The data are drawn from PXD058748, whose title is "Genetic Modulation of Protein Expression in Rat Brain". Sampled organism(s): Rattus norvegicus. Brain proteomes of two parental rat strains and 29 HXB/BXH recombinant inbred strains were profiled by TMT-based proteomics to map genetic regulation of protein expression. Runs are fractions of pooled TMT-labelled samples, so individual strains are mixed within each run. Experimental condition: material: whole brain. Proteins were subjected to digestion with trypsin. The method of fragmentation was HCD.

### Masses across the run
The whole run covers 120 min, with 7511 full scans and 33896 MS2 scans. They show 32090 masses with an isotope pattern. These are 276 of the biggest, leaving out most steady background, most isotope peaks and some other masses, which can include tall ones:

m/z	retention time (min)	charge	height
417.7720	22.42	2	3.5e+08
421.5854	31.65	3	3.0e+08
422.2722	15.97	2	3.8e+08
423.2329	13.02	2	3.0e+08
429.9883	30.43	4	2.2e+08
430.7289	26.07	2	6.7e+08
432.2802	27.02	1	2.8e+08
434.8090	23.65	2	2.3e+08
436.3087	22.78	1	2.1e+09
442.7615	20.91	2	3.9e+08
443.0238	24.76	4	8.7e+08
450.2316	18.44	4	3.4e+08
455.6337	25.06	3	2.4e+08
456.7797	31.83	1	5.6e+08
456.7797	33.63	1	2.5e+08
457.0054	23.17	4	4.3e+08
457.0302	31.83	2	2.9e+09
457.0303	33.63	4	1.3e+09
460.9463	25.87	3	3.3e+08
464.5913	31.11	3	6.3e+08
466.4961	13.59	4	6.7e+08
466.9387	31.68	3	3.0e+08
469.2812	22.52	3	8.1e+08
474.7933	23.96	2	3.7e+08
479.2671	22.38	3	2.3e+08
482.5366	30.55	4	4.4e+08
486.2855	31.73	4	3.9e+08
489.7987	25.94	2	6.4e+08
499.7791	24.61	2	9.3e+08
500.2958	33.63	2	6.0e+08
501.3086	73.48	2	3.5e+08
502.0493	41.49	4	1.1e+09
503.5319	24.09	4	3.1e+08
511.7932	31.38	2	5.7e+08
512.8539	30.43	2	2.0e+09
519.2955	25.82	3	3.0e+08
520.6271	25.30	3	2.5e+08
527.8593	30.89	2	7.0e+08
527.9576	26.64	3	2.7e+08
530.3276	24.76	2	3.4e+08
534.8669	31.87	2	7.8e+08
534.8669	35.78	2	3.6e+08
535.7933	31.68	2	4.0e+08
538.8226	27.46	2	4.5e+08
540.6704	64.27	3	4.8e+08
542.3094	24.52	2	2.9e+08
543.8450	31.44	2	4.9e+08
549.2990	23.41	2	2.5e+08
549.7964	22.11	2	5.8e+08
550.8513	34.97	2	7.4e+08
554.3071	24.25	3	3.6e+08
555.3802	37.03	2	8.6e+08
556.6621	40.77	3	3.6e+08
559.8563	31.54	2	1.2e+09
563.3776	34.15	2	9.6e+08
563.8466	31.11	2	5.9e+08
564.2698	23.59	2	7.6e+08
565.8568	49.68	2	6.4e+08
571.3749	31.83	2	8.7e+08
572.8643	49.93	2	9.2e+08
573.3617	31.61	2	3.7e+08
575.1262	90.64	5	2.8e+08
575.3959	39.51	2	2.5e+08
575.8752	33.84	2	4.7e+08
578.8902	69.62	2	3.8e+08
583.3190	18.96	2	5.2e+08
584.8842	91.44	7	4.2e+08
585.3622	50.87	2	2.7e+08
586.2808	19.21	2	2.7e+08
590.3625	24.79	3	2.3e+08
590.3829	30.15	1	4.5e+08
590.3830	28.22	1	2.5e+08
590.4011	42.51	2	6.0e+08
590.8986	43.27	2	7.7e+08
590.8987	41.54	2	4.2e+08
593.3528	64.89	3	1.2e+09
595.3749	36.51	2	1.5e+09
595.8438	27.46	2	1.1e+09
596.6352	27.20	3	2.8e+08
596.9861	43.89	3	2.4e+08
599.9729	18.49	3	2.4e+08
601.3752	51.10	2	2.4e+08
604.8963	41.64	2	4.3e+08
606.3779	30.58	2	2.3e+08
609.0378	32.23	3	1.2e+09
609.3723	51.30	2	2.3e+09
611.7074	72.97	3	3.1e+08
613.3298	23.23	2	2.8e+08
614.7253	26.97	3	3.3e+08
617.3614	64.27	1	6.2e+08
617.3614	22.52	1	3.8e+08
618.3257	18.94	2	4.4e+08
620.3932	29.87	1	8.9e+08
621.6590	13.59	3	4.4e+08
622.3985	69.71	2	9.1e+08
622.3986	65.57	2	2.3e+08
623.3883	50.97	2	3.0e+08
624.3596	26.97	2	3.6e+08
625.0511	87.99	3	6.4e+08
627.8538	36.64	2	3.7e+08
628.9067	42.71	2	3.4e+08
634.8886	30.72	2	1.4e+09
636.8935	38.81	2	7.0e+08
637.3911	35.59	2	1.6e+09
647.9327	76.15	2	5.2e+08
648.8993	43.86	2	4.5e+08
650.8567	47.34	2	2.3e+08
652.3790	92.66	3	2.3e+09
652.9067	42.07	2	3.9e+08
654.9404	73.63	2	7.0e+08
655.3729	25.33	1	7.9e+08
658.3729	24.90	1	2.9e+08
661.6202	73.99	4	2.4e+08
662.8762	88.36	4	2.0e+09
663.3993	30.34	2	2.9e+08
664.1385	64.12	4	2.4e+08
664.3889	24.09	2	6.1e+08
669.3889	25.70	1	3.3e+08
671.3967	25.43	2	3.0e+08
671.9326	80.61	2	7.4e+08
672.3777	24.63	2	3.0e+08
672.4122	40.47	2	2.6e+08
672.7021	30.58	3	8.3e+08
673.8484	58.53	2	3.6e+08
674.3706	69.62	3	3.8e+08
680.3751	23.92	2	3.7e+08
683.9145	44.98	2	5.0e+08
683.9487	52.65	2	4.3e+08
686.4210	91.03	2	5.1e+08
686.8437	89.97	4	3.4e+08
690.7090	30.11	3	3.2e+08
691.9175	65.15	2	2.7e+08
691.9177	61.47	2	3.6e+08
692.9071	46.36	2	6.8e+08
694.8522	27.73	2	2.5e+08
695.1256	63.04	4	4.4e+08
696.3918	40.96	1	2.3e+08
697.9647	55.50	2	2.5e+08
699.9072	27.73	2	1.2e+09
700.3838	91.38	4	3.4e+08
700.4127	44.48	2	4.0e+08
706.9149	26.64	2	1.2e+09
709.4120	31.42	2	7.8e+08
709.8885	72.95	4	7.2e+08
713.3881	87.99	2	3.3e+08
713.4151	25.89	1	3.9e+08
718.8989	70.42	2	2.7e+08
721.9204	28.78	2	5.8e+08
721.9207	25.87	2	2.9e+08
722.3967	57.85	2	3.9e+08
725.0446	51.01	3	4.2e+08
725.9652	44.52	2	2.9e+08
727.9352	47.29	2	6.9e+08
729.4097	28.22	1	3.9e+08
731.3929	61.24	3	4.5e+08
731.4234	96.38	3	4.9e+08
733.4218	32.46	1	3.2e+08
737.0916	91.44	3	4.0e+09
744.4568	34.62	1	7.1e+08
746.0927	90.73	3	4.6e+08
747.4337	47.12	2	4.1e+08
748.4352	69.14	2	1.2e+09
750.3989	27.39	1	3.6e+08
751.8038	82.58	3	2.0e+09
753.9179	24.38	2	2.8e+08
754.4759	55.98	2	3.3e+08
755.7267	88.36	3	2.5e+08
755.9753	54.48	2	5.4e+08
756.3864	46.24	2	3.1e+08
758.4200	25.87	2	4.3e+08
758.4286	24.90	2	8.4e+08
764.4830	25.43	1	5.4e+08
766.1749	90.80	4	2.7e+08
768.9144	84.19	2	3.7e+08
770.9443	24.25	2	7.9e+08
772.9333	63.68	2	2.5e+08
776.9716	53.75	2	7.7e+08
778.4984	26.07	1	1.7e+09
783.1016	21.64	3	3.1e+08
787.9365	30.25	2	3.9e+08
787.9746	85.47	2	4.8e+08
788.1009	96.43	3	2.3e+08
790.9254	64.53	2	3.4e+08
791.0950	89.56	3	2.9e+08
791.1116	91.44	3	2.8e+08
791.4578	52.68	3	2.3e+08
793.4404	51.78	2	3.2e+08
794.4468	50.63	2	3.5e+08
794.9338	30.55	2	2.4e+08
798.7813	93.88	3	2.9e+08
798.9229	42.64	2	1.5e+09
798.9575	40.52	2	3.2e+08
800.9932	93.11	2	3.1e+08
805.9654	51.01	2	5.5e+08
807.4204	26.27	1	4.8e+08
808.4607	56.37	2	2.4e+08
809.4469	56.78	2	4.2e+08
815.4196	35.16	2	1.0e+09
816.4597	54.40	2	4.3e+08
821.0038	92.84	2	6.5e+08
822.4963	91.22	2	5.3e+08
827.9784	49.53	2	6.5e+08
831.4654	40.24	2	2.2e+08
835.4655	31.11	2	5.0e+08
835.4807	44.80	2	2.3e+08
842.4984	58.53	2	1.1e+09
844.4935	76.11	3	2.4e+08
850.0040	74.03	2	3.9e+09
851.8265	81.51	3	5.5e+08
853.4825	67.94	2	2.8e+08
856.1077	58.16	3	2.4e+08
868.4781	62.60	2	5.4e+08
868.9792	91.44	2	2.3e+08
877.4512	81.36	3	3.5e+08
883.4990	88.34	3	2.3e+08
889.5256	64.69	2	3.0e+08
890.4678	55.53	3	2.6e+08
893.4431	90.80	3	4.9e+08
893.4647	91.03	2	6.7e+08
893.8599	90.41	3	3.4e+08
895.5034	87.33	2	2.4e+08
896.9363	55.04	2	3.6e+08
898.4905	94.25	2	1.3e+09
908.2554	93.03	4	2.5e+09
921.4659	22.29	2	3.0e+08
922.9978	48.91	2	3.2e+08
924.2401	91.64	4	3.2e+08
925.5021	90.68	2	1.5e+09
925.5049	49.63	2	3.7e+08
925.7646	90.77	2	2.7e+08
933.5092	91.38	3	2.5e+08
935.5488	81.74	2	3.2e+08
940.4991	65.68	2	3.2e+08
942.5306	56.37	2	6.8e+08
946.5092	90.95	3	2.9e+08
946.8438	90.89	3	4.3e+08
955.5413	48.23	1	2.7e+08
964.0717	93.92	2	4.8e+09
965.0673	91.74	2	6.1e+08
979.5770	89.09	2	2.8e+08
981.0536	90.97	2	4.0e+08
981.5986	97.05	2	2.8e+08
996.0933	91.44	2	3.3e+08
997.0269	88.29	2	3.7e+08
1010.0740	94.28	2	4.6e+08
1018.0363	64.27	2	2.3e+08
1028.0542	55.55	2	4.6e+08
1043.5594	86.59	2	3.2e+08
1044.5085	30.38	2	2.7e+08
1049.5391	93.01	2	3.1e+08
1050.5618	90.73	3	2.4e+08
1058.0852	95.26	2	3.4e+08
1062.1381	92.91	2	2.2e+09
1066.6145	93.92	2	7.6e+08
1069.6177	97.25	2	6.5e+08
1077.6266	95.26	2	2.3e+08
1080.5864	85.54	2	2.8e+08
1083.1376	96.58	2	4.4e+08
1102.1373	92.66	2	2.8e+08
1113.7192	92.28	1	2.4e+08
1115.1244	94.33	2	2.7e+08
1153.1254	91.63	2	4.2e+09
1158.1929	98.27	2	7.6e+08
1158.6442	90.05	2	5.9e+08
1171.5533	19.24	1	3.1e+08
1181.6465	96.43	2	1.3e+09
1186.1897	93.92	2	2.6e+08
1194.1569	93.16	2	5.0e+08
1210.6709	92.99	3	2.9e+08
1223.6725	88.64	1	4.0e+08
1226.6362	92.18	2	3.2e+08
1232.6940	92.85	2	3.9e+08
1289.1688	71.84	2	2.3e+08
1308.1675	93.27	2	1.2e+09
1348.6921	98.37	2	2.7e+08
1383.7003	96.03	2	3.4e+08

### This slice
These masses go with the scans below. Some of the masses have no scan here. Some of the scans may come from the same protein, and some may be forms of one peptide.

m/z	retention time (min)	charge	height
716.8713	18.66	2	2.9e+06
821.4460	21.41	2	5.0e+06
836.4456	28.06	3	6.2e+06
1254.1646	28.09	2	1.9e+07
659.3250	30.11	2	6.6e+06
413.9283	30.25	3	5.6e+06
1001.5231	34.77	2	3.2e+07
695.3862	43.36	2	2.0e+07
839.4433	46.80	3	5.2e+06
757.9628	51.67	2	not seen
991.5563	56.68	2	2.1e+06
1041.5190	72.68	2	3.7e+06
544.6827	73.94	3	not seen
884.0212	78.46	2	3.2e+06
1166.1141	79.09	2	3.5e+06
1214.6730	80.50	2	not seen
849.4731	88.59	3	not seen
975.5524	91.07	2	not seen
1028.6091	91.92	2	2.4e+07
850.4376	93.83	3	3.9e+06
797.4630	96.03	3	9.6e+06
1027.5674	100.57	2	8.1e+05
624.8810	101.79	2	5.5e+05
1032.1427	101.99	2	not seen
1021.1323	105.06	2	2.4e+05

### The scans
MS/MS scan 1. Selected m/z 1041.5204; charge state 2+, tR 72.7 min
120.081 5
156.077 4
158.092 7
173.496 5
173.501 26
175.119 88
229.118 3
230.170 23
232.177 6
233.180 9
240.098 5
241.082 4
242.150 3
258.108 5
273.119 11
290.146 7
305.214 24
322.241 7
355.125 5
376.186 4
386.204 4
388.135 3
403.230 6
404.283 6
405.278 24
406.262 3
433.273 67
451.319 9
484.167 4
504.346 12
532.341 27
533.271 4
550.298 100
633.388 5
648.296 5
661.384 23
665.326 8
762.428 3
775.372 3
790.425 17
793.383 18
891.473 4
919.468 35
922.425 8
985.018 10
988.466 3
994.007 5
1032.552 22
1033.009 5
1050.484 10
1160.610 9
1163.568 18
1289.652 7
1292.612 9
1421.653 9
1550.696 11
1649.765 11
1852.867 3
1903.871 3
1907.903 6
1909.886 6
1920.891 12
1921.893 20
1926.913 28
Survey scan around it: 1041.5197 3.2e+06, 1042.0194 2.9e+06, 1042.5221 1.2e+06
Annotation: y1 at 175.119 | y2 at 290.146 | y3 at 403.230 | y4 at 550.298 | y5 at 665.326 | y6 at 793.383 | y7 at 922.425 | y8 at 1050.484 | y9 at 1163.568 | y10 at 1292.612 | y11 at 1421.653 | y12 at 1550.696 | y13 at 1649.765 | b1 at 433.273 | b2 at 532.341 | b3 at 661.384 | b4 at 790.425 | b5 at 919.468 | b6 at 1032.552 | b7 at 1160.610 | b8 at 1289.652 | b13 at 1907.903 | y1-17 at 158.092 | y2-17 at 273.119 | y3-17 at 386.204 | y4-17 at 533.271 | y5-17 at 648.296 | y6-18 at 775.372 | a1 at 405.278 | a2 at 504.346 | a3 at 633.388 | a4 at 762.428 | a5 at 891.473 | p-17^2+ at 1033.009 | internal VE at 229.118 | internal QE-18 at 240.098 | internal LQ at 242.150 | internal QE at 258.108 | internal DFL at 376.186 | internal EEE at 388.135 | immonium F at 120.081 | intact tag at 305.214
Top candidate: (tmtpro)-QVEEELQEQDFLDR
Reliability: 99%
Source protein: Poly(A) binding protein interacting protein 2B (Paip2b, A0ABK0LLW1)

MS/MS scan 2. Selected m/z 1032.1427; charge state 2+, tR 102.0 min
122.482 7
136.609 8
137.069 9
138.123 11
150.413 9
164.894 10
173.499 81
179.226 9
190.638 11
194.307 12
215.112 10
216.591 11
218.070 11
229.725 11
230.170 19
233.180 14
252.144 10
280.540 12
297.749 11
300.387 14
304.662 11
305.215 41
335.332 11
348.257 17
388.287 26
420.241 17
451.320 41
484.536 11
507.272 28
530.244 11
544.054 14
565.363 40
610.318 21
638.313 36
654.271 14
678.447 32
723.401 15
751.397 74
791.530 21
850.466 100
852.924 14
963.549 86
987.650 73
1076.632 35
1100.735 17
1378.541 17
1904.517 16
Annotation: y1 at 451.320 | y2 at 565.363 | y3 at 678.447 | y4 at 791.530 | y6 at 987.650 | y7 at 1100.735 | b1 at 420.241 | b2 at 507.272 | b3 at 638.313 | b4 at 751.397 | b5 at 850.466 | b6 at 963.549 | b7 at 1076.632 | a3 at 610.318 | a4 at 723.401 | intact tag at 305.215
Top candidate: (tmtpro)-DSMLVLLPVLLNK(tmtpro)
Reliability: 99%
Source protein: Syntaxin binding protein 3 (Stxbp3, Q99PV2)

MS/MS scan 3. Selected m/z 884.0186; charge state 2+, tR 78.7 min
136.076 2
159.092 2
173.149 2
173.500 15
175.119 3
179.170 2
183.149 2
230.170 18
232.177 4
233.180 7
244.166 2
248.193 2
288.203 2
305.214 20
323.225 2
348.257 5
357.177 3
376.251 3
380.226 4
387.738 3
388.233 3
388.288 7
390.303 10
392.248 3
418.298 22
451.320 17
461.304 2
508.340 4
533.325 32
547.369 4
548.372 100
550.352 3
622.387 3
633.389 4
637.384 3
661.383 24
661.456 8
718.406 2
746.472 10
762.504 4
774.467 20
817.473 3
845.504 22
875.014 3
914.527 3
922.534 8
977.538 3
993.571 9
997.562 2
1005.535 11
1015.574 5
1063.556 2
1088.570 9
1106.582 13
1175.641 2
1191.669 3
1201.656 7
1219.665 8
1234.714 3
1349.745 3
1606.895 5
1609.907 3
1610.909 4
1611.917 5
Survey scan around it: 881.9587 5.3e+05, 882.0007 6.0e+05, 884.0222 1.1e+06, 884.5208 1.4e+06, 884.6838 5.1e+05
Annotation: y1 at 451.320 | y2 at 548.372 | y3 at 661.456 | y4 at 762.504 | y5 at 922.534 | y6 at 993.571 | y8 at 1234.714 | y9 at 1349.745 | b1 at 418.298 | b2 at 533.325 | b3 at 661.383 | b4 at 774.467 | b5 at 845.504 | b6 at 1005.535 | b7 at 1106.582 | b8 at 1219.665 | b7-18 at 1088.570 | b8-18 at 1201.656 | a1 at 390.303 | a3 at 633.389 | a4 at 746.472 | a6 at 977.538 | a8 at 1191.669 | p-18^2+ at 875.014 | internal DQL at 357.177 | intact tag at 305.214
Top candidate: (tmtpro)-LDQLAC(cam)TLPK(tmtpro)
Reliability: 99%
Source protein: RCG29987 (Lrtm2, A6IL81)

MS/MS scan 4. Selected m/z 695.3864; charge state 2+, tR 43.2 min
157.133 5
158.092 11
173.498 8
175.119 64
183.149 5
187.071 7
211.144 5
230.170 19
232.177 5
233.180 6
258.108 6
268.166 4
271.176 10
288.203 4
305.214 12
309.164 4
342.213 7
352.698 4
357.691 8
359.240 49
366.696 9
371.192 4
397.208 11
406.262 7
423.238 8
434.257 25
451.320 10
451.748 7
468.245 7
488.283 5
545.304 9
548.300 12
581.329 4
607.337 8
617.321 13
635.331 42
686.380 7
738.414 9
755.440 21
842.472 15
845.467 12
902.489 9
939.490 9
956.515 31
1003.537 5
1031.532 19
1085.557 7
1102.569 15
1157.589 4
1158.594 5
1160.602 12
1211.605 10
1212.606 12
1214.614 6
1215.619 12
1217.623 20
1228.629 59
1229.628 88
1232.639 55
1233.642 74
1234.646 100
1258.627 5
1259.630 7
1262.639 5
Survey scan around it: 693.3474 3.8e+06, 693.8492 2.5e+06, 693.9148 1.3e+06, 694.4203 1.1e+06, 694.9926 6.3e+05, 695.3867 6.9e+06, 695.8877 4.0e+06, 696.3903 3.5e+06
Annotation: y1 at 175.119 | y2 at 288.203 | y3 at 359.240 | y7 at 755.440 | b1 at 406.262 | b3 at 635.331 | b7 at 1031.532 | b8 at 1102.569 | y1-17 at 158.092 | y2-17 at 271.176 | y3-17 at 342.213 | y7-17 at 738.414 | b3-18 at 617.321 | a3 at 607.337 | a7 at 1003.537 | p-18^2+ at 686.380 | internal VEAA at 371.192 | internal PVEA at 397.208 | internal PVEAA at 468.245 | internal PVEAAL at 581.329 | intact tag at 305.214
Top candidate: (tmtpro)-TNDPVEAALR
Reliability: 55%
Lower-ranked matches: (tmtpro)-TNDPVAEALR (40%)
The order of two neighbouring residues is in doubt.
Source protein: a variant or close relative of Ankyrin 3 (Ank3, A0ABK0M8U1), if the peptide is right

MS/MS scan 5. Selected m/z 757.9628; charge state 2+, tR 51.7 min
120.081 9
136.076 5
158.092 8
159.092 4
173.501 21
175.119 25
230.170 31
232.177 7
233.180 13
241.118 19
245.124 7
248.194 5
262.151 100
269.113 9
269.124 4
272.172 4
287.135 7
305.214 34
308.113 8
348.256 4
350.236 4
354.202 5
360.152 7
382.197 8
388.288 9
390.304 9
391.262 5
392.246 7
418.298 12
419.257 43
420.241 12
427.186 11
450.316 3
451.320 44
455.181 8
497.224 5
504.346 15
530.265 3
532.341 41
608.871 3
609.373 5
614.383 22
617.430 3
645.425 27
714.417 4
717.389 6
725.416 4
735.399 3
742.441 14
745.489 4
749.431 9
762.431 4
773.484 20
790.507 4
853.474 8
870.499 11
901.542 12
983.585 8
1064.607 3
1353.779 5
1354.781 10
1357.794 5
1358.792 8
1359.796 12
Annotation: y1 at 451.320 | y2 at 614.383 | y3 at 742.441 | y4 at 870.499 | y5 at 983.585 | b1 at 419.257 | b2 at 532.341 | b3 at 645.425 | b4 at 773.484 | b5 at 901.542 | b6 at 1064.607 | y3-17 at 725.416 | y4-17 at 853.474 | a1 at 391.262 | a2 at 504.346 | a3 at 617.430 | a4 at 745.489 | immonium Y at 136.076 | intact tag at 305.214
Top candidate: (tmtpro)-NIIQQYK(tmtpro)
Reliability: 70%
Lower-ranked matches: (tmtpro)-NLIQQYK(tmtpro) (15%); (tmtpro)-NLLQQYK(tmtpro) (15%)
The sequence fits with Ile and with Leu.
Source protein: Phosphatidylinositol 4-phosphate 3-kinase C2 domain-containing subunit alpha (Pik3c2a, D3ZTF6)

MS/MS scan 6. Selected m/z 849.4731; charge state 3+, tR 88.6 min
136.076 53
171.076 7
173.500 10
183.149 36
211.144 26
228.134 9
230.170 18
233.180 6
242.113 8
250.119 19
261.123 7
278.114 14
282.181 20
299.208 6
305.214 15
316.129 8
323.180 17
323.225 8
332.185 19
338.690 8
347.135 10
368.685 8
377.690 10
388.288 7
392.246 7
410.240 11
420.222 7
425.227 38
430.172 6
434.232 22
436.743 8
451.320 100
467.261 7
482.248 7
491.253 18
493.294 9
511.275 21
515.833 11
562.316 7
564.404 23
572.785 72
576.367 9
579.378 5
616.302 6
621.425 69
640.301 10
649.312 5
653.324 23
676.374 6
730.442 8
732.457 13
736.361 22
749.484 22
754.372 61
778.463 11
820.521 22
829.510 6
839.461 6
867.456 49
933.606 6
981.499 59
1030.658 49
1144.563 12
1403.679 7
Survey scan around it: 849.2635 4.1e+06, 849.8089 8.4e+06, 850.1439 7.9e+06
Annotation: y1 at 451.320 | y2 at 564.404 | y3 at 621.425 | y4 at 749.484 | y5 at 820.521 | y6 at 933.606 | y7 at 1030.658 | y7^2+ at 515.833 | b1 at 392.246 | b2 at 493.294 | b3 at 653.324 | b4 at 754.372 | b5 at 867.456 | b6 at 981.499 | b7 at 1144.563 | b10 at 1403.679 | y4-17 at 732.457 | b4-18 at 736.361 | a5 at 839.461 | internal LP-28 at 183.149 | internal LP at 211.144 | internal IN at 228.134 | internal NY-28 at 250.119 | internal NY at 278.114 | internal ALP at 282.181 | internal PLAQ at 410.240 | internal PLAQG at 467.261 | immonium Y at 136.076 | intact tag at 305.214
Top candidate: (tmtpro)-STC(cam)TINYSTALPLAQGIK(tmtpro)
Reliability: 99%
Source protein: Alpha-aminoadipic semialdehyde dehydrogenase (Aldh7a1, Q64057)

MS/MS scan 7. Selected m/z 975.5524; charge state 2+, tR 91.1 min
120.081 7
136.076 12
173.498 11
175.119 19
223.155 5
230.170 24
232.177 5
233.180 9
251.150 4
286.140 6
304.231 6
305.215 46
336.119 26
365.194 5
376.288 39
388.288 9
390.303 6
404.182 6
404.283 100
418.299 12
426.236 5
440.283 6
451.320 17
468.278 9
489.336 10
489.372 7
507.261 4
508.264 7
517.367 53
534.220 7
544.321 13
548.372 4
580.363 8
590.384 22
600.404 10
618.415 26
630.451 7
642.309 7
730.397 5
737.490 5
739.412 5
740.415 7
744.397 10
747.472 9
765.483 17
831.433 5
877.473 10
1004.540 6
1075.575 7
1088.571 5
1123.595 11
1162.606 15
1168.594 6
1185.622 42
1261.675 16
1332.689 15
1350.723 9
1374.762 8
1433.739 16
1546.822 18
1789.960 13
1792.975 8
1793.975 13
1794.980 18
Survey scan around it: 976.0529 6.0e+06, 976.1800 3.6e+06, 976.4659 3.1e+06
Annotation: y1 at 175.119 | y4 at 544.321 | y6 at 744.397 | y7 at 831.433 | y10 at 1088.571 | y11 at 1185.622 | y12 at 1332.689 | y13 at 1433.739 | y14 at 1546.822 | b1 at 404.283 | b2 at 517.367 | b3 at 618.415 | b4 at 765.483 | y11-17 at 1168.594 | b3-18 at 600.404 | b4-18 at 747.472 | a1 at 376.288 | a2 at 489.372 | a4 at 737.490 | immonium F at 120.081 | intact tag at 305.215
Top candidate: (tmtpro)-VITFPGSLSAELQQR
Reliability: 99%
Source protein: NACHT and WD repeat domain containing 2 (Nwd2, A0A0G2JZT1)

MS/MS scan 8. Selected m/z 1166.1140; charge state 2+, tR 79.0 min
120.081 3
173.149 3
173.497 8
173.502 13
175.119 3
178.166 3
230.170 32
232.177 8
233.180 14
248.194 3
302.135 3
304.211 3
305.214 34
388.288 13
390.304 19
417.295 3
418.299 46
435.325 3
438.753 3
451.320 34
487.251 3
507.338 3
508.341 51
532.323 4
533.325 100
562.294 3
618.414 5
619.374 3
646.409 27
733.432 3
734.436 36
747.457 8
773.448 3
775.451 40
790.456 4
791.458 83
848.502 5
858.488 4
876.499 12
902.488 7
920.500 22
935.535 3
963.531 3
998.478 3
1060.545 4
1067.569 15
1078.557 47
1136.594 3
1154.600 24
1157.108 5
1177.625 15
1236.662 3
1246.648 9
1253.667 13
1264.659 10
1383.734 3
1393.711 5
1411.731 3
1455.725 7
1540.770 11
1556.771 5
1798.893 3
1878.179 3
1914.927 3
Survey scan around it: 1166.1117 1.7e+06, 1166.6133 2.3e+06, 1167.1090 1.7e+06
Annotation: y1 at 451.320 | y2 at 508.341 | y4 at 734.436 | y5 at 791.458 | y6 at 920.500 | y7 at 1067.569 | y8 at 1154.600 | y9 at 1253.667 | y11 at 1455.725 | y12 at 1556.771 | y14 at 1798.893 | b1 at 418.299 | b2 at 533.325 | b3 at 646.409 | b4 at 775.451 | b5 at 876.499 | b6 at 963.531 | b7 at 1078.557 | b8 at 1177.625 | b9 at 1264.659 | b10 at 1411.731 | b11 at 1540.770 | y3-18 at 619.374 | y5-18 at 773.448 | y6-18 at 902.488 | y8-18 at 1136.594 | b5-18 at 858.488 | b7-18 at 1060.545 | b9-18 at 1246.648 | b10-18 at 1393.711 | a1 at 390.304 | a3 at 618.414 | a4 at 747.457 | a5 at 848.502 | a6 at 935.535 | a9 at 1236.662 | a10 at 1383.734 | p-18^2+ at 1157.108 | internal SDV at 302.135 | immonium F at 120.081 | intact tag at 305.214
Top candidate: (tmtpro)-LDIETSDVSFEGPEGK(tmtpro)
Reliability: 99%
Source protein: AHNAK nucleoprotein (Ahnak, A0ABK0LFP9)

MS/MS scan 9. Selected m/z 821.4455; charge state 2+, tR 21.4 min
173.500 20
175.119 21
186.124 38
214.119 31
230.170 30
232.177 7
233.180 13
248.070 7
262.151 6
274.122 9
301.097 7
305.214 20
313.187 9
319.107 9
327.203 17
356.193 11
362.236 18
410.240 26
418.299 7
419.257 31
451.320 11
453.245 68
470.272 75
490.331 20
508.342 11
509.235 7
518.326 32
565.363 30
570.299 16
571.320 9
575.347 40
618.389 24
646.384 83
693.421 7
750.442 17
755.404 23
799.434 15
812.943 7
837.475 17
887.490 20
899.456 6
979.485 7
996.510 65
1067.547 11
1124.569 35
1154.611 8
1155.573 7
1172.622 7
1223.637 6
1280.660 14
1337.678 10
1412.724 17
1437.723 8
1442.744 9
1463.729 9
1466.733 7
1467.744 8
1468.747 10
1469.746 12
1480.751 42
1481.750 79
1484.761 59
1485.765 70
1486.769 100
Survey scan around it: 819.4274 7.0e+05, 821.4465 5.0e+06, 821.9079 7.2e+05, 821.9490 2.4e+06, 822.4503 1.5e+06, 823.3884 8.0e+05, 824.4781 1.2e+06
Annotation: y1 at 175.119 | y4 at 470.272 | y5 at 571.320 | y7 at 755.404 | y9 at 899.456 | y10 at 996.510 | y11 at 1067.547 | y12 at 1124.569 | y13 at 1223.637 | y14 at 1280.660 | b1 at 362.236 | b2 at 419.257 | b3 at 518.326 | b4 at 575.347 | b5 at 646.384 | b8 at 887.490 | b11 at 1172.622 | y3-17 at 356.193 | y4-17 at 453.245 | y10-17 at 979.485 | b11-18 at 1154.611 | a3 at 490.331 | a5 at 618.389 | internal GVG at 214.119 | intact tag at 305.214
Top candidate: (tmtpro)-GGVGAPGSPSTPPTR
Reliability: 99%
Source protein: Protein phosphatase 1H (Ppm1h, Q5M821)

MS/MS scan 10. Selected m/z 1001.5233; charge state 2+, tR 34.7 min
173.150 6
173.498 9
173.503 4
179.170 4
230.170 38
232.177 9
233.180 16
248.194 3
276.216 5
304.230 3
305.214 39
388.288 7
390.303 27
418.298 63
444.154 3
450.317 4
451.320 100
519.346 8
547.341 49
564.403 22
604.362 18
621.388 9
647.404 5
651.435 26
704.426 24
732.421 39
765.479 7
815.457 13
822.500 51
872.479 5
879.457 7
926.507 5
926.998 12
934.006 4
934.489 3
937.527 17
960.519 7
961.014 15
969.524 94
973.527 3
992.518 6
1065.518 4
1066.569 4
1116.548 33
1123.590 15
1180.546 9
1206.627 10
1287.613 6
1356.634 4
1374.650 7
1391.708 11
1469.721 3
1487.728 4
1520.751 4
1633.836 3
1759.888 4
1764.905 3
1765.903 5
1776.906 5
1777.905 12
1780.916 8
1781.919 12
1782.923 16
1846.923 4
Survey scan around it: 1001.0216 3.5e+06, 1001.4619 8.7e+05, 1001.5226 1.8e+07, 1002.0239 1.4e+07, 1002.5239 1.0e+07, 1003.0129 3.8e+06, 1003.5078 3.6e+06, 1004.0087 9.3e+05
Annotation: y1 at 451.320 | y2 at 564.403 | y3 at 651.435 | y4 at 765.479 | y5 at 822.500 | y6 at 937.527 | y7 at 1066.569 | y8 at 1123.590 | b1 at 418.298 | b2 at 547.341 | b3 at 604.362 | b4 at 732.421 | b5 at 879.457 | b7 at 1065.518 | b8 at 1180.546 | y9-64 at 1206.627 | y11-64 at 1391.708 | y12-64 at 1520.751 | b5-64 at 815.457 | b6-64 at 872.479 | b8-64 at 1116.548 | b10-64 at 1287.613 | b11-64 at 1374.650 | b12-64 at 1487.728 | a1 at 390.303 | a2 at 519.346 | a4 at 704.426 | p-64^2+ at 969.524 | p-18^2+ at 992.518 | intact tag at 305.214
Top candidate: (tmtpro)-LEGQM(ox)GEDGNSIK(tmtpro)
Reliability: 99%
Source protein: Neural cell adhesion molecule 1 (Ncam1, P13596)

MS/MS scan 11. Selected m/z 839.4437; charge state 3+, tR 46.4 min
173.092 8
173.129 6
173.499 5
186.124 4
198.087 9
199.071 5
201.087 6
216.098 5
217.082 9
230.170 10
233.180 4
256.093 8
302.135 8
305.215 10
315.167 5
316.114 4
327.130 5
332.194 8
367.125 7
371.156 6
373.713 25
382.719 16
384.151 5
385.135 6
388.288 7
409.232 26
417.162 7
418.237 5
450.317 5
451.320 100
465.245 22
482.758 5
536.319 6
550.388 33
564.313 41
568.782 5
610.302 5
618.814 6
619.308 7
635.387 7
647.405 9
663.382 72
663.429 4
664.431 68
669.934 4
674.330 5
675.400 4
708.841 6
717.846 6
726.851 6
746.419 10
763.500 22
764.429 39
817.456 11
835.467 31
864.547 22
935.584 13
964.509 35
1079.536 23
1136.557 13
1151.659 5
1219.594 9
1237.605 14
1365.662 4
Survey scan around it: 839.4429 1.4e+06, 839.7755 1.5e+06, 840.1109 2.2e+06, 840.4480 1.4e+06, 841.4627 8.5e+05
Annotation: y1 at 451.320 | y2 at 550.388 | y3 at 664.431 | y4 at 763.500 | y5 at 864.547 | y6 at 935.584 | y8 at 1151.659 | b1 at 465.245 | b2 at 564.313 | b3 at 663.382 | b4 at 764.429 | b5 at 835.467 | b6 at 964.509 | b7 at 1079.536 | b8 at 1136.557 | b9 at 1237.605 | b10 at 1365.662 | y3-17 at 647.405 | b4-18 at 746.419 | b5-18 at 817.456 | b9-18 at 1219.594 | a2 at 536.319 | a3 at 635.387 | internal TA at 173.092 | internal QS-18 at 198.087 | internal SE-18 at 199.071 | internal AE at 201.087 | internal QS at 216.098 | internal SE at 217.082 | internal TAE at 302.135 | internal TVN at 315.167 | internal AED at 316.114 | internal TAED at 417.162 | intact tag at 305.215
Top candidate: (tmtpro)-C(cam)VVTAEDGTQSEATVNVK(tmtpro)
Reliability: 99%
Source protein: Neural cell adhesion molecule 1 (Ncam1, P13596)

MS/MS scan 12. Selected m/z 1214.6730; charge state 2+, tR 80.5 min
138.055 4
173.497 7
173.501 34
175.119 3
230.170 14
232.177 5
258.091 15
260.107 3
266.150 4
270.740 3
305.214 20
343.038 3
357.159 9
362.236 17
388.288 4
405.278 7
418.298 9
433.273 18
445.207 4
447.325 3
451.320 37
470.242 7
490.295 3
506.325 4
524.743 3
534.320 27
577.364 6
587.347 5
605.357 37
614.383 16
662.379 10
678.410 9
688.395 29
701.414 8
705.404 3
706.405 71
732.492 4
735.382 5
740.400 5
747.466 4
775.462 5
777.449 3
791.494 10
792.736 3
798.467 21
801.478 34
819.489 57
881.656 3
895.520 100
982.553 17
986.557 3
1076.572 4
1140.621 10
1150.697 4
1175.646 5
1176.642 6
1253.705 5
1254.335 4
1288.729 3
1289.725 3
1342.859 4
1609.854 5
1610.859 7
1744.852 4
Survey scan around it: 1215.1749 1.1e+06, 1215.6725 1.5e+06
Annotation: y1 at 451.320 | y2 at 614.383 | y3 at 701.414 | y4 at 798.467 | y5 at 895.520 | y6 at 982.553 | y8 at 1140.621 | y9 at 1253.705 | y12 at 1609.854 | b1 at 362.236 | b2 at 433.273 | b3 at 534.320 | b4 at 605.357 | b5 at 706.405 | b6 at 819.489 | b8 at 1076.572 | b9 at 1175.646 | b10 at 1288.729 | b4-18 at 587.347 | b5-18 at 688.395 | b6-18 at 801.478 | a2 at 405.278 | a3 at 506.325 | a4 at 577.364 | a5 at 678.410 | a6 at 791.494 | internal PC(cam) at 258.091 | internal C(cam)V at 260.107 | internal PC(cam)V at 357.159 | internal PPSY at 445.207 | internal LPC(cam)V at 470.242 | intact tag at 305.214 | b9 iso1 at 1176.642 | b10 iso1 at 1289.725 | y12 iso1 at 1610.859
Top candidate: (tmtpro)-GATATLPC(cam)VLGTSPPSYK(tmtpro)
Reliability: 99%
Source protein: Hyaluronan and proteoglycan link protein 2 (Hapln2, Q9ESM2)

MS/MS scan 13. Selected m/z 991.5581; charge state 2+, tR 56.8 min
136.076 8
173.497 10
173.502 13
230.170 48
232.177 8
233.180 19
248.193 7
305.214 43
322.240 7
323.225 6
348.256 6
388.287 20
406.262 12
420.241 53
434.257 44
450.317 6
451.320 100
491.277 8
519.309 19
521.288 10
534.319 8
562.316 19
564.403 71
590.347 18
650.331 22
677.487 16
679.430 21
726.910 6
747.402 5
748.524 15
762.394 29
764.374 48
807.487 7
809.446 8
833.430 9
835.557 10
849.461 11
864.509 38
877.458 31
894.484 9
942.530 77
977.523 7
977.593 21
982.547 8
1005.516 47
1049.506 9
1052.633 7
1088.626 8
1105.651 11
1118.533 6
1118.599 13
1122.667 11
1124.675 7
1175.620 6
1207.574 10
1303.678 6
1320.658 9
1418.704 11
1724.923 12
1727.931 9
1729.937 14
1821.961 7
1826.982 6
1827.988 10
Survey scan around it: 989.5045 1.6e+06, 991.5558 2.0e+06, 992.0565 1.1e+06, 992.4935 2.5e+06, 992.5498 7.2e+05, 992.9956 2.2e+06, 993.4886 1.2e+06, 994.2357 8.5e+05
Annotation: y1 at 451.320 | y2 at 564.403 | y3 at 679.430 | y4 at 807.487 | y5 at 864.509 | y6 at 977.593 | y7 at 1105.651 | b1 at 434.257 | b2 at 521.288 | b3 at 650.331 | b4 at 764.374 | b5 at 877.458 | b6 at 1005.516 | b7 at 1118.599 | b8 at 1175.620 | b9 at 1303.678 | b10 at 1418.704 | y7-17 at 1088.626 | a1 at 406.262 | a5 at 849.461 | a6 at 977.523 | p-18^2+ at 982.547 | intact tag at 305.214
Top candidate: (tmtpro)-ESENIQLGQDLK(tmtpro)
Reliability: 99%
Source protein: MAM domain-containing glycosylphosphatidylinositol anchor protein 1 (Mdga1, P85171)

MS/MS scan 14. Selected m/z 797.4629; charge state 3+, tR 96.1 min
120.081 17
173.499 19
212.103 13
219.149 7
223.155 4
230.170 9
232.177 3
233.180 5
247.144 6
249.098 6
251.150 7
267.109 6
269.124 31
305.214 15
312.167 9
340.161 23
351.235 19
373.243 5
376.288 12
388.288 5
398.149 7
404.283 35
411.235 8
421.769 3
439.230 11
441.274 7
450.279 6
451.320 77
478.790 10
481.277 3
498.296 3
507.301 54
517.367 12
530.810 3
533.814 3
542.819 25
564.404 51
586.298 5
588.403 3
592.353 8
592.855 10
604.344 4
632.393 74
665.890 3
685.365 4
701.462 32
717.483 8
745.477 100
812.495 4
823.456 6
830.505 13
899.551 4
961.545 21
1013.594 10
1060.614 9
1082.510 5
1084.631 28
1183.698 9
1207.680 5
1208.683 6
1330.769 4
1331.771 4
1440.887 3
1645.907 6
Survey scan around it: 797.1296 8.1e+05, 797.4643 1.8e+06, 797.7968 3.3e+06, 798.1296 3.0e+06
Annotation: y1 at 451.320 | y2 at 564.404 | y3 at 701.462 | y3^2+ at 351.235 | y4 at 830.505 | y5 at 961.545 | y5^2+ at 481.277 | y6 at 1060.614 | y6^2+ at 530.810 | y7 at 1207.680 | y7^2+ at 604.344 | y13 at 1645.907 | y13^2+ at 823.456 | b1 at 404.283 | b2 at 517.367 | b3 at 632.393 | b4 at 745.477 | b6 at 899.551 | b8 at 1013.594 | b9 at 1084.631 | b10 at 1183.698 | b11 at 1330.769 | y4-18 at 812.495 | a1 at 376.288 | a4 at 717.483 | internal PGG at 212.103 | internal VF-28 at 219.149 | internal HL-28 at 223.155 | internal VF at 247.144 | internal EH-18 at 249.098 | internal HL at 251.150 | internal EH at 267.109 | internal PGGG at 269.124 | internal PGGGA at 340.161 | internal MEH at 398.149 | internal PGGGAV at 439.230 | immonium F at 120.081 | intact tag at 305.214 | y7 iso1 at 1208.683 | b11 iso1 at 1331.771
Top candidate: (tmtpro)-VIDLPGGGAVFVMEHLK(tmtpro)
Reliability: 99%
Source protein: protein-ribulosamine 3-kinase (Fn3k, D3ZZU8)

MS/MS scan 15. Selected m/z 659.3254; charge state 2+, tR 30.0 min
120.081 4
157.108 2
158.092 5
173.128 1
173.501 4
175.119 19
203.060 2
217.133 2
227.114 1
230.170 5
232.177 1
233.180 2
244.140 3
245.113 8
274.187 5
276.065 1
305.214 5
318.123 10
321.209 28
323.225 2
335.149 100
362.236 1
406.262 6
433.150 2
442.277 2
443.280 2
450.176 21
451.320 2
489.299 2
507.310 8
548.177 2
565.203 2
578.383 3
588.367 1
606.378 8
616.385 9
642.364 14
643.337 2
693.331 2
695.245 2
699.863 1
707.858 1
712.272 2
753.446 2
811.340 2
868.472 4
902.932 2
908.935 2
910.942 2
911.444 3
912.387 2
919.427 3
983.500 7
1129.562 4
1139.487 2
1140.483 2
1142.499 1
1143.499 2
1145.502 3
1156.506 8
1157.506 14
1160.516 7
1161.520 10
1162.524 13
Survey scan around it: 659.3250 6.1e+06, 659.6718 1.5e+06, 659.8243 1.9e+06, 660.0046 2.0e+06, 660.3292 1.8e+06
Annotation: y1 at 175.119 | y2 at 335.149 | y3 at 450.176 | y4 at 565.203 | y5 at 712.272 | y6 at 811.340 | y7 at 912.387 | b1 at 406.262 | b2 at 507.310 | b3 at 606.378 | b4 at 753.446 | b5 at 868.472 | b6 at 983.500 | y1-18 at 157.108 | y1-17 at 158.092 | y2-17 at 318.123 | y3-17 at 433.150 | y4-17 at 548.177 | y5-17 at 695.245 | b2-18 at 489.299 | b3-18 at 588.367 | a3 at 578.383 | internal DC(cam) at 276.065 | immonium F at 120.081 | intact tag at 305.214
Top candidate: (tmtpro)-TTVFDDC(cam)R
Reliability: 99%
Source protein: Syntaxin binding protein 3 (Stxbp3, Q99PV2)

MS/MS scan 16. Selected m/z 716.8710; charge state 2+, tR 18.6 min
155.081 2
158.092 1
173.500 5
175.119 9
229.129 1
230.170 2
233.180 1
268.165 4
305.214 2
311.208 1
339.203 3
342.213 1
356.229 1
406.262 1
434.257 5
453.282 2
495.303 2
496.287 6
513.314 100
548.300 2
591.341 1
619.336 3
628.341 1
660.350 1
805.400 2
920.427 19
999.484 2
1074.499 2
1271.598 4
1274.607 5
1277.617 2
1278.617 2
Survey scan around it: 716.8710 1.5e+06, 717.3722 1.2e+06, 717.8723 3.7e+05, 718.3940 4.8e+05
Annotation: y1 at 175.119 | y5 at 513.314 | y6 at 628.341 | y10 at 999.484 | b1 at 434.257 | b2 at 548.300 | b3 at 619.336 | b5 at 805.400 | b6 at 920.427 | b8 at 1074.499 | y1-17 at 158.092 | y2-17 at 229.129 | y3-17 at 342.213 | y5-17 at 496.287 | a1 at 406.262 | a3 at 591.341 | internal PG at 155.081 | internal PGL at 268.165 | internal PGLA at 339.203 | intact tag at 305.214
Top candidate: (tmtpro)-ENAGEDPGLAR
Reliability: 99%
Source protein: Dermcidin (DCD, P81605, Homo sapiens), a common contaminant

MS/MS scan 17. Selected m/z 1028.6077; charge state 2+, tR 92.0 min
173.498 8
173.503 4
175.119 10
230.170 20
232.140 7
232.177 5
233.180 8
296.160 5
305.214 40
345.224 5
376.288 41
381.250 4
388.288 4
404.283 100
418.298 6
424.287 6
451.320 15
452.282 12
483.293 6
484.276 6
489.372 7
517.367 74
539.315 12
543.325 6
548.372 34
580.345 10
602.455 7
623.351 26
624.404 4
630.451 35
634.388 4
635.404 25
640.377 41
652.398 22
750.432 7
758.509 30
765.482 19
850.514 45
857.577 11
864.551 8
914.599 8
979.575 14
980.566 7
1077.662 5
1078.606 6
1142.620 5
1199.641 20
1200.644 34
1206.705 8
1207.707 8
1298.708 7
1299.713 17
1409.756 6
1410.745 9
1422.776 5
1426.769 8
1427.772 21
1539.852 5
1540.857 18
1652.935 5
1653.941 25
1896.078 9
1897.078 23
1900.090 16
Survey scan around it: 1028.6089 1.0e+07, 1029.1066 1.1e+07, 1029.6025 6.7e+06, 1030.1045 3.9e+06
Annotation: y1 at 175.119 | y2 at 232.140 | y3 at 345.224 | y5 at 543.325 | y6 at 640.377 | y8 at 850.514 | y10 at 1142.620 | y11 at 1199.641 | y12 at 1298.708 | y13 at 1426.769 | y14 at 1539.852 | y15 at 1652.935 | b1 at 404.283 | b2 at 517.367 | b3 at 630.451 | b4 at 758.509 | b5 at 857.577 | b6 at 914.599 | b7 at 1077.662 | b8 at 1206.705 | y6-17 at 623.351 | a1 at 376.288 | a2 at 489.372 | a3 at 602.455 | internal PPT at 296.160 | intact tag at 305.214 | b8 iso1 at 1207.707
Top candidate: (tmtpro)-VLIQVGYEPLPPTIGR
Reliability: 99%
Source protein: Mitochondrial carrier homolog 2 (Mtch2, A0A0G2K7P7)

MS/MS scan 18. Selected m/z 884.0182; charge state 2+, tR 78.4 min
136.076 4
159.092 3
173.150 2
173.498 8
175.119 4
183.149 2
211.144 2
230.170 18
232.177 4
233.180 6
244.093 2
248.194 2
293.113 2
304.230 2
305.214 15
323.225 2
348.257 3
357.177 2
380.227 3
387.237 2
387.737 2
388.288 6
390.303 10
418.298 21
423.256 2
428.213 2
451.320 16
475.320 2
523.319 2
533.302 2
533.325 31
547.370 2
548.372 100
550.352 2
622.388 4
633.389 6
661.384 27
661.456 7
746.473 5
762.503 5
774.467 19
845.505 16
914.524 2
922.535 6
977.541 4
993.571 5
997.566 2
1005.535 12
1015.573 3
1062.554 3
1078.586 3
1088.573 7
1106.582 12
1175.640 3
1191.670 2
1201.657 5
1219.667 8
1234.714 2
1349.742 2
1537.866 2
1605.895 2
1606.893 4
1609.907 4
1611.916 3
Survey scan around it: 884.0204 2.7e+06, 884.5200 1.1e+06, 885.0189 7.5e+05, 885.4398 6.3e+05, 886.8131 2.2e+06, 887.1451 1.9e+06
Same precursor as scan 3 and at about the same time. The peaks in common include scan 3's y1, y2, y3, y4, y5, y6, y8 and y9.
Annotation: y1 at 451.320 | y2 at 548.372 | y3 at 661.456 | y4 at 762.503 | y5 at 922.535 | y6 at 993.571 | y8 at 1234.714 | y9 at 1349.742 | b1 at 418.298 | b2 at 533.325 | b3 at 661.384 | b4 at 774.467 | b5 at 845.505 | b6 at 1005.535 | b7 at 1106.582 | b8 at 1219.667 | b7-18 at 1088.573 | b8-18 at 1201.657 | a1 at 390.303 | a3 at 633.389 | a4 at 746.473 | a6 at 977.541 | a7 at 1078.586 | a8 at 1191.670 | internal LP-28 at 183.149 | internal LP at 211.144 | internal DQ at 244.093 | internal DQL at 357.177 | internal DQLA at 428.213 | intact tag at 305.214
Top candidate: (tmtpro)-LDQLAC(cam)TLPK(tmtpro)
Reliability: 99%
Source protein: RCG29987 (Lrtm2, A6IL81)

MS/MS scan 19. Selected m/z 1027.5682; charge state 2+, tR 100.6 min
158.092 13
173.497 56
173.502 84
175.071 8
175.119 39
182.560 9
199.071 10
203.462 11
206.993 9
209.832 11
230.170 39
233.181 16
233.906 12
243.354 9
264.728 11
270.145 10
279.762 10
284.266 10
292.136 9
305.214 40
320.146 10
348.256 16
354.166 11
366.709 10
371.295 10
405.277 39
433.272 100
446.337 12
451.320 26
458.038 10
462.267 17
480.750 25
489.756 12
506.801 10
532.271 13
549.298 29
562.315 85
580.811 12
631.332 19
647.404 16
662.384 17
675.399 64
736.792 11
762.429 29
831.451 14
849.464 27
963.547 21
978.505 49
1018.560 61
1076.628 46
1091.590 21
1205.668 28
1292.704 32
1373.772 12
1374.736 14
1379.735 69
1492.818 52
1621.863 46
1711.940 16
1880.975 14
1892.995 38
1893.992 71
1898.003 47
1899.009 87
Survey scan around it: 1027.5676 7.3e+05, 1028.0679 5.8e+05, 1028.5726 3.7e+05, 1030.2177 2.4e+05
Annotation: y1 at 175.119 | y4 at 462.267 | y5 at 549.298 | y6 at 662.384 | y9 at 963.547 | y10 at 1076.628 | y11 at 1205.668 | y12 at 1292.704 | y13 at 1379.735 | y14 at 1492.818 | y15 at 1621.863 | b1 at 433.272 | b2 at 562.315 | b3 at 675.399 | b4 at 762.429 | b5 at 849.464 | b6 at 978.505 | b7 at 1091.590 | y1-17 at 158.092 | y5-17 at 532.271 | b5-18 at 831.451 | b10-18 at 1374.736 | a1 at 405.277 | a3 at 647.404 | p-18^2+ at 1018.560 | internal SS at 175.071 | intact tag at 305.214
Top candidate: (tmtpro)-QELSSELSTLLSSLSR
Reliability: 99%
Source protein: Nucleoporin NUP188 (Nup188, F1LRC6)

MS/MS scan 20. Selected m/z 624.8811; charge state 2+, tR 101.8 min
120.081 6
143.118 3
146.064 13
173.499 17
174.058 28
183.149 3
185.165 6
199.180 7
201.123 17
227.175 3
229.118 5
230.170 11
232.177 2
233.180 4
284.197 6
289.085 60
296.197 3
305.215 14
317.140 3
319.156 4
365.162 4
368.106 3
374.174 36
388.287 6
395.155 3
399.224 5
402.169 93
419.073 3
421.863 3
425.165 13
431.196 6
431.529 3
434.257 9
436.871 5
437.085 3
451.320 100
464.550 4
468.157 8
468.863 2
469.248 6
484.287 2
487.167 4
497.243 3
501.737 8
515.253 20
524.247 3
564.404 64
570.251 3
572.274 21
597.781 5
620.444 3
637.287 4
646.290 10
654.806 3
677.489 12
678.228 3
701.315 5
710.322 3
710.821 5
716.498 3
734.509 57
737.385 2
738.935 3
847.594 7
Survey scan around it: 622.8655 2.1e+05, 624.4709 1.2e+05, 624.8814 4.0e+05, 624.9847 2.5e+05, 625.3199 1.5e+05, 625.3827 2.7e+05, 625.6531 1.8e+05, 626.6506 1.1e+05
Annotation: y1 at 451.320 | y2 at 564.404 | y3 at 677.489 | y4 at 734.509 | y5 at 847.594 | b1 at 174.058 | b2 at 289.085 | b3 at 402.169 | b4 at 515.253 | b5 at 572.274 | y4-18 at 716.498 | b4-18 at 497.243 | a1 at 146.064 | a3 at 374.174 | internal LI-28 at 199.180 | internal DL-28 at 201.123 | internal LI at 227.175 | internal DL at 229.118 | internal LIG at 284.197 | internal DLIG at 399.224 | intact tag at 305.215
Top candidate: (ac)-MDLIGLLK(tmtpro)
Reliability: 99%
Source protein: 1-acyl-sn-glycerol-3-phosphate acyltransferase delta (Agpat4, Q924S1)

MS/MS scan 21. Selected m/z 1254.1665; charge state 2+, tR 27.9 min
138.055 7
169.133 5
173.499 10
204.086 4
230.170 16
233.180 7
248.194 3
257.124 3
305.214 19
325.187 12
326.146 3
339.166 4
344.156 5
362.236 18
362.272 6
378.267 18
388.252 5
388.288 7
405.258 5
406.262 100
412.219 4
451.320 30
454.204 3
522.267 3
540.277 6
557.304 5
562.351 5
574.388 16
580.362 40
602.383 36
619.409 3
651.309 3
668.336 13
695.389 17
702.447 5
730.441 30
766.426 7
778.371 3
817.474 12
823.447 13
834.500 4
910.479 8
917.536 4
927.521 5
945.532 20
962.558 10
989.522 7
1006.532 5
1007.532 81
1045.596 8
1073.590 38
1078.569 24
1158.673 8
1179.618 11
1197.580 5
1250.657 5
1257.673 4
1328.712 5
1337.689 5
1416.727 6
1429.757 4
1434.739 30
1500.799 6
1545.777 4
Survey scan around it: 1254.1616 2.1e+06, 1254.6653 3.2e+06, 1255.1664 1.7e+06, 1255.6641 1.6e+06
Annotation: y1 at 451.320 | y2 at 580.362 | y3 at 695.389 | y4 at 766.426 | y5 at 823.447 | y6 at 910.479 | y7 at 1007.532 | y8 at 1078.569 | y9 at 1179.618 | y10 at 1250.657 | y11 at 1337.689 | y12 at 1434.739 | b1 at 406.262 | b3 at 602.383 | b4 at 730.441 | b5 at 817.474 | b6 at 945.532 | b7 at 1073.590 | b9 at 1257.673 | b10 at 1328.712 | b11 at 1429.757 | b12 at 1500.799 | y2-18 at 562.351 | y7-18 at 989.522 | y12-18 at 1416.727 | y13-17 at 1545.777 | b6-18 at 927.521 | a1 at 378.267 | a3 at 574.388 | a4 at 702.447 | a6 at 917.536 | a7 at 1045.596 | internal QQ at 257.124 | internal PVQ at 325.187 | internal QSQ-18 at 326.146 | internal QSQ at 344.156 | internal PVQS at 412.219 | internal PVQSQ at 540.277 | internal PVQSQQ at 668.336 | intact tag at 305.214
Top candidate: (tmtpro)-TPVQSQQPSATAPSGADEK(tmtpro)
Reliability: 99%
Source protein: 26S proteasome non-ATPase regulatory subunit 2 (Psmd2, Q4FZT9)

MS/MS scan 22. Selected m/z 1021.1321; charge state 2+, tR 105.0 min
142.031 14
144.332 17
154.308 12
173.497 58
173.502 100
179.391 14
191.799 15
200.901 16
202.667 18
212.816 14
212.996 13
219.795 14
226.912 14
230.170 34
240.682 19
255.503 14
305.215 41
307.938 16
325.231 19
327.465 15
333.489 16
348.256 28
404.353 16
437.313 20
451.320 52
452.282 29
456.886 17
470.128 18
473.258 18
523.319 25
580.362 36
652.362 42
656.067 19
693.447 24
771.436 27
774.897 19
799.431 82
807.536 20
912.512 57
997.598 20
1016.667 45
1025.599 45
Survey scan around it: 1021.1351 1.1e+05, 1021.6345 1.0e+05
Annotation: y1 at 451.320 | y2 at 580.362 | y3 at 693.447 | y6 at 1016.667 | b1 at 452.282 | b2 at 523.319 | b3 at 652.362 | b4 at 799.431 | b5 at 912.512 | b6 at 1025.599 | a4 at 771.436 | a6 at 997.598 | internal LLPL at 437.313 | intact tag at 305.215
Top candidate: (tmtpro)-FAEFLLPLLIEK(tmtpro)
Reliability: 99%
Source protein: MMS19 nucleotide excision repair protein (Mms19, M0R6T4)

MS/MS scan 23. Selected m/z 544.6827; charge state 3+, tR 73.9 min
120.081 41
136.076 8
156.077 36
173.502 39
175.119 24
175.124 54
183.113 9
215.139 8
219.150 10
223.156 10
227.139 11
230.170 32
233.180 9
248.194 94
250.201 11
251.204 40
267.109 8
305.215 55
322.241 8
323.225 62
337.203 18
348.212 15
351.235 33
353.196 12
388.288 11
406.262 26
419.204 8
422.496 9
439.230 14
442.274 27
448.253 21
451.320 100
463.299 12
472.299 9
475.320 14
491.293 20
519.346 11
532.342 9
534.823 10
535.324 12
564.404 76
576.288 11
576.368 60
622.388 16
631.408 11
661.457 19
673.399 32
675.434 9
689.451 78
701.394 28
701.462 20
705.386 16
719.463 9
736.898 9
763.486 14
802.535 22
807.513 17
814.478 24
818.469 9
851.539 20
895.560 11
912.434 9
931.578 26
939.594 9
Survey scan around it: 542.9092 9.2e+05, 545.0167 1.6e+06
Annotation: y1 at 451.320 | y2 at 564.404 | y3 at 701.462 | y3^2+ at 351.235 | y5^2+ at 472.299 | b1 at 406.262 | b2 at 519.346 | b3 at 576.368 | b4 at 689.451 | b5 at 802.535 | b6 at 931.578 | b7^2+ at 534.823 | a4 at 661.457 | intact tag at 305.215 | b7^2+ iso1 at 535.324
Top candidate: (tmtpro)-TIGIIEHLK(tmtpro)
Reliability: 99%
Source protein: DNA ligase (Lig4, A6IWS2)

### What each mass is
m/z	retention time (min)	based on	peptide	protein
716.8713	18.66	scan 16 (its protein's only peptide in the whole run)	(tmtpro)-ENAGEDPGLAR	DCD of Homo sapiens, a contaminant (rests on one peptide)
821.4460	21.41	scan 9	(tmtpro)-GGVGAPGSPSTPPTR	Ppm1h
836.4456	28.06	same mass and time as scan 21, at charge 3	(tmtpro)-TPVQSQQPSATAPSGADEK(tmtpro)	Psmd2
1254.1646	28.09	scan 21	(tmtpro)-TPVQSQQPSATAPSGADEK(tmtpro)	Psmd2
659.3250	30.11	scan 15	(tmtpro)-TTVFDDC(cam)R	Stxbp3
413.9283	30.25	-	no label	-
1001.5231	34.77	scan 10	(tmtpro)-LEGQM(ox)GEDGNSIK(tmtpro)	Ncam1
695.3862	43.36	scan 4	(tmtpro)-TNDPVEAALR (uncertain)	a variant or close relative of Ank3, if the peptide is right
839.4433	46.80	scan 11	(tmtpro)-C(cam)VVTAEDGTQSEATVNVK(tmtpro)	Ncam1
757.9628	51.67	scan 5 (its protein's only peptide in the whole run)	(tmtpro)-NIIQQYK(tmtpro) (I or L uncertain)	Pik3c2a (rests on one peptide)
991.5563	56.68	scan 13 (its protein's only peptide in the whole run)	(tmtpro)-ESENIQLGQDLK(tmtpro)	Mdga1 (rests on one peptide)
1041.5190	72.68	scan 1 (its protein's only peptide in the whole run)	(tmtpro)-QVEEELQEQDFLDR	Paip2b (rests on one peptide)
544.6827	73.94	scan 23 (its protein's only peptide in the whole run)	(tmtpro)-TIGIIEHLK(tmtpro)	Lig4 (rests on one peptide)
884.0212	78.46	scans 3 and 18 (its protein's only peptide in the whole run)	(tmtpro)-LDQLAC(cam)TLPK(tmtpro)	Lrtm2 (rests on one peptide)
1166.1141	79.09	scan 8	(tmtpro)-LDIETSDVSFEGPEGK(tmtpro)	Ahnak
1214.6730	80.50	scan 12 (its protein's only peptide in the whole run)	(tmtpro)-GATATLPC(cam)VLGTSPPSYK(tmtpro)	Hapln2 (rests on one peptide)
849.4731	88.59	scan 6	(tmtpro)-STC(cam)TINYSTALPLAQGIK(tmtpro)	Aldh7a1
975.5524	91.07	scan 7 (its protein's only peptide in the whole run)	(tmtpro)-VITFPGSLSAELQQR	Nwd2 (rests on one peptide)
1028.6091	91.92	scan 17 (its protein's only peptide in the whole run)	(tmtpro)-VLIQVGYEPLPPTIGR	Mtch2 (rests on one peptide)
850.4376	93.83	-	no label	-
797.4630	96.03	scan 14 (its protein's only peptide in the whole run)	(tmtpro)-VIDLPGGGAVFVMEHLK(tmtpro)	Fn3k (rests on one peptide)
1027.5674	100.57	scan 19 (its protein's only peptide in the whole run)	(tmtpro)-QELSSELSTLLSSLSR	Nup188 (rests on one peptide)
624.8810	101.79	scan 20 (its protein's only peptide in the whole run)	(ac)-MDLIGLLK(tmtpro)	Agpat4 (rests on one peptide)
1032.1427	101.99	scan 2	(tmtpro)-DSMLVLLPVLLNK(tmtpro)	Stxbp3
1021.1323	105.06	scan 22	(tmtpro)-FAEFLLPLLIEK(tmtpro)	Mms19

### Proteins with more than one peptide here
- Scans 2 and 15: 2 peptides of Syntaxin binding protein 3 (Stxbp3, Q99PV2). These scans cover residues 20-27 and 385-397 of its 593 residues.
- Scans 10 and 11: 2 peptides of Neural cell adhesion molecule 1 (Ncam1, P13596). These scans cover residues 96-113 and 617-629 of its 858 residues.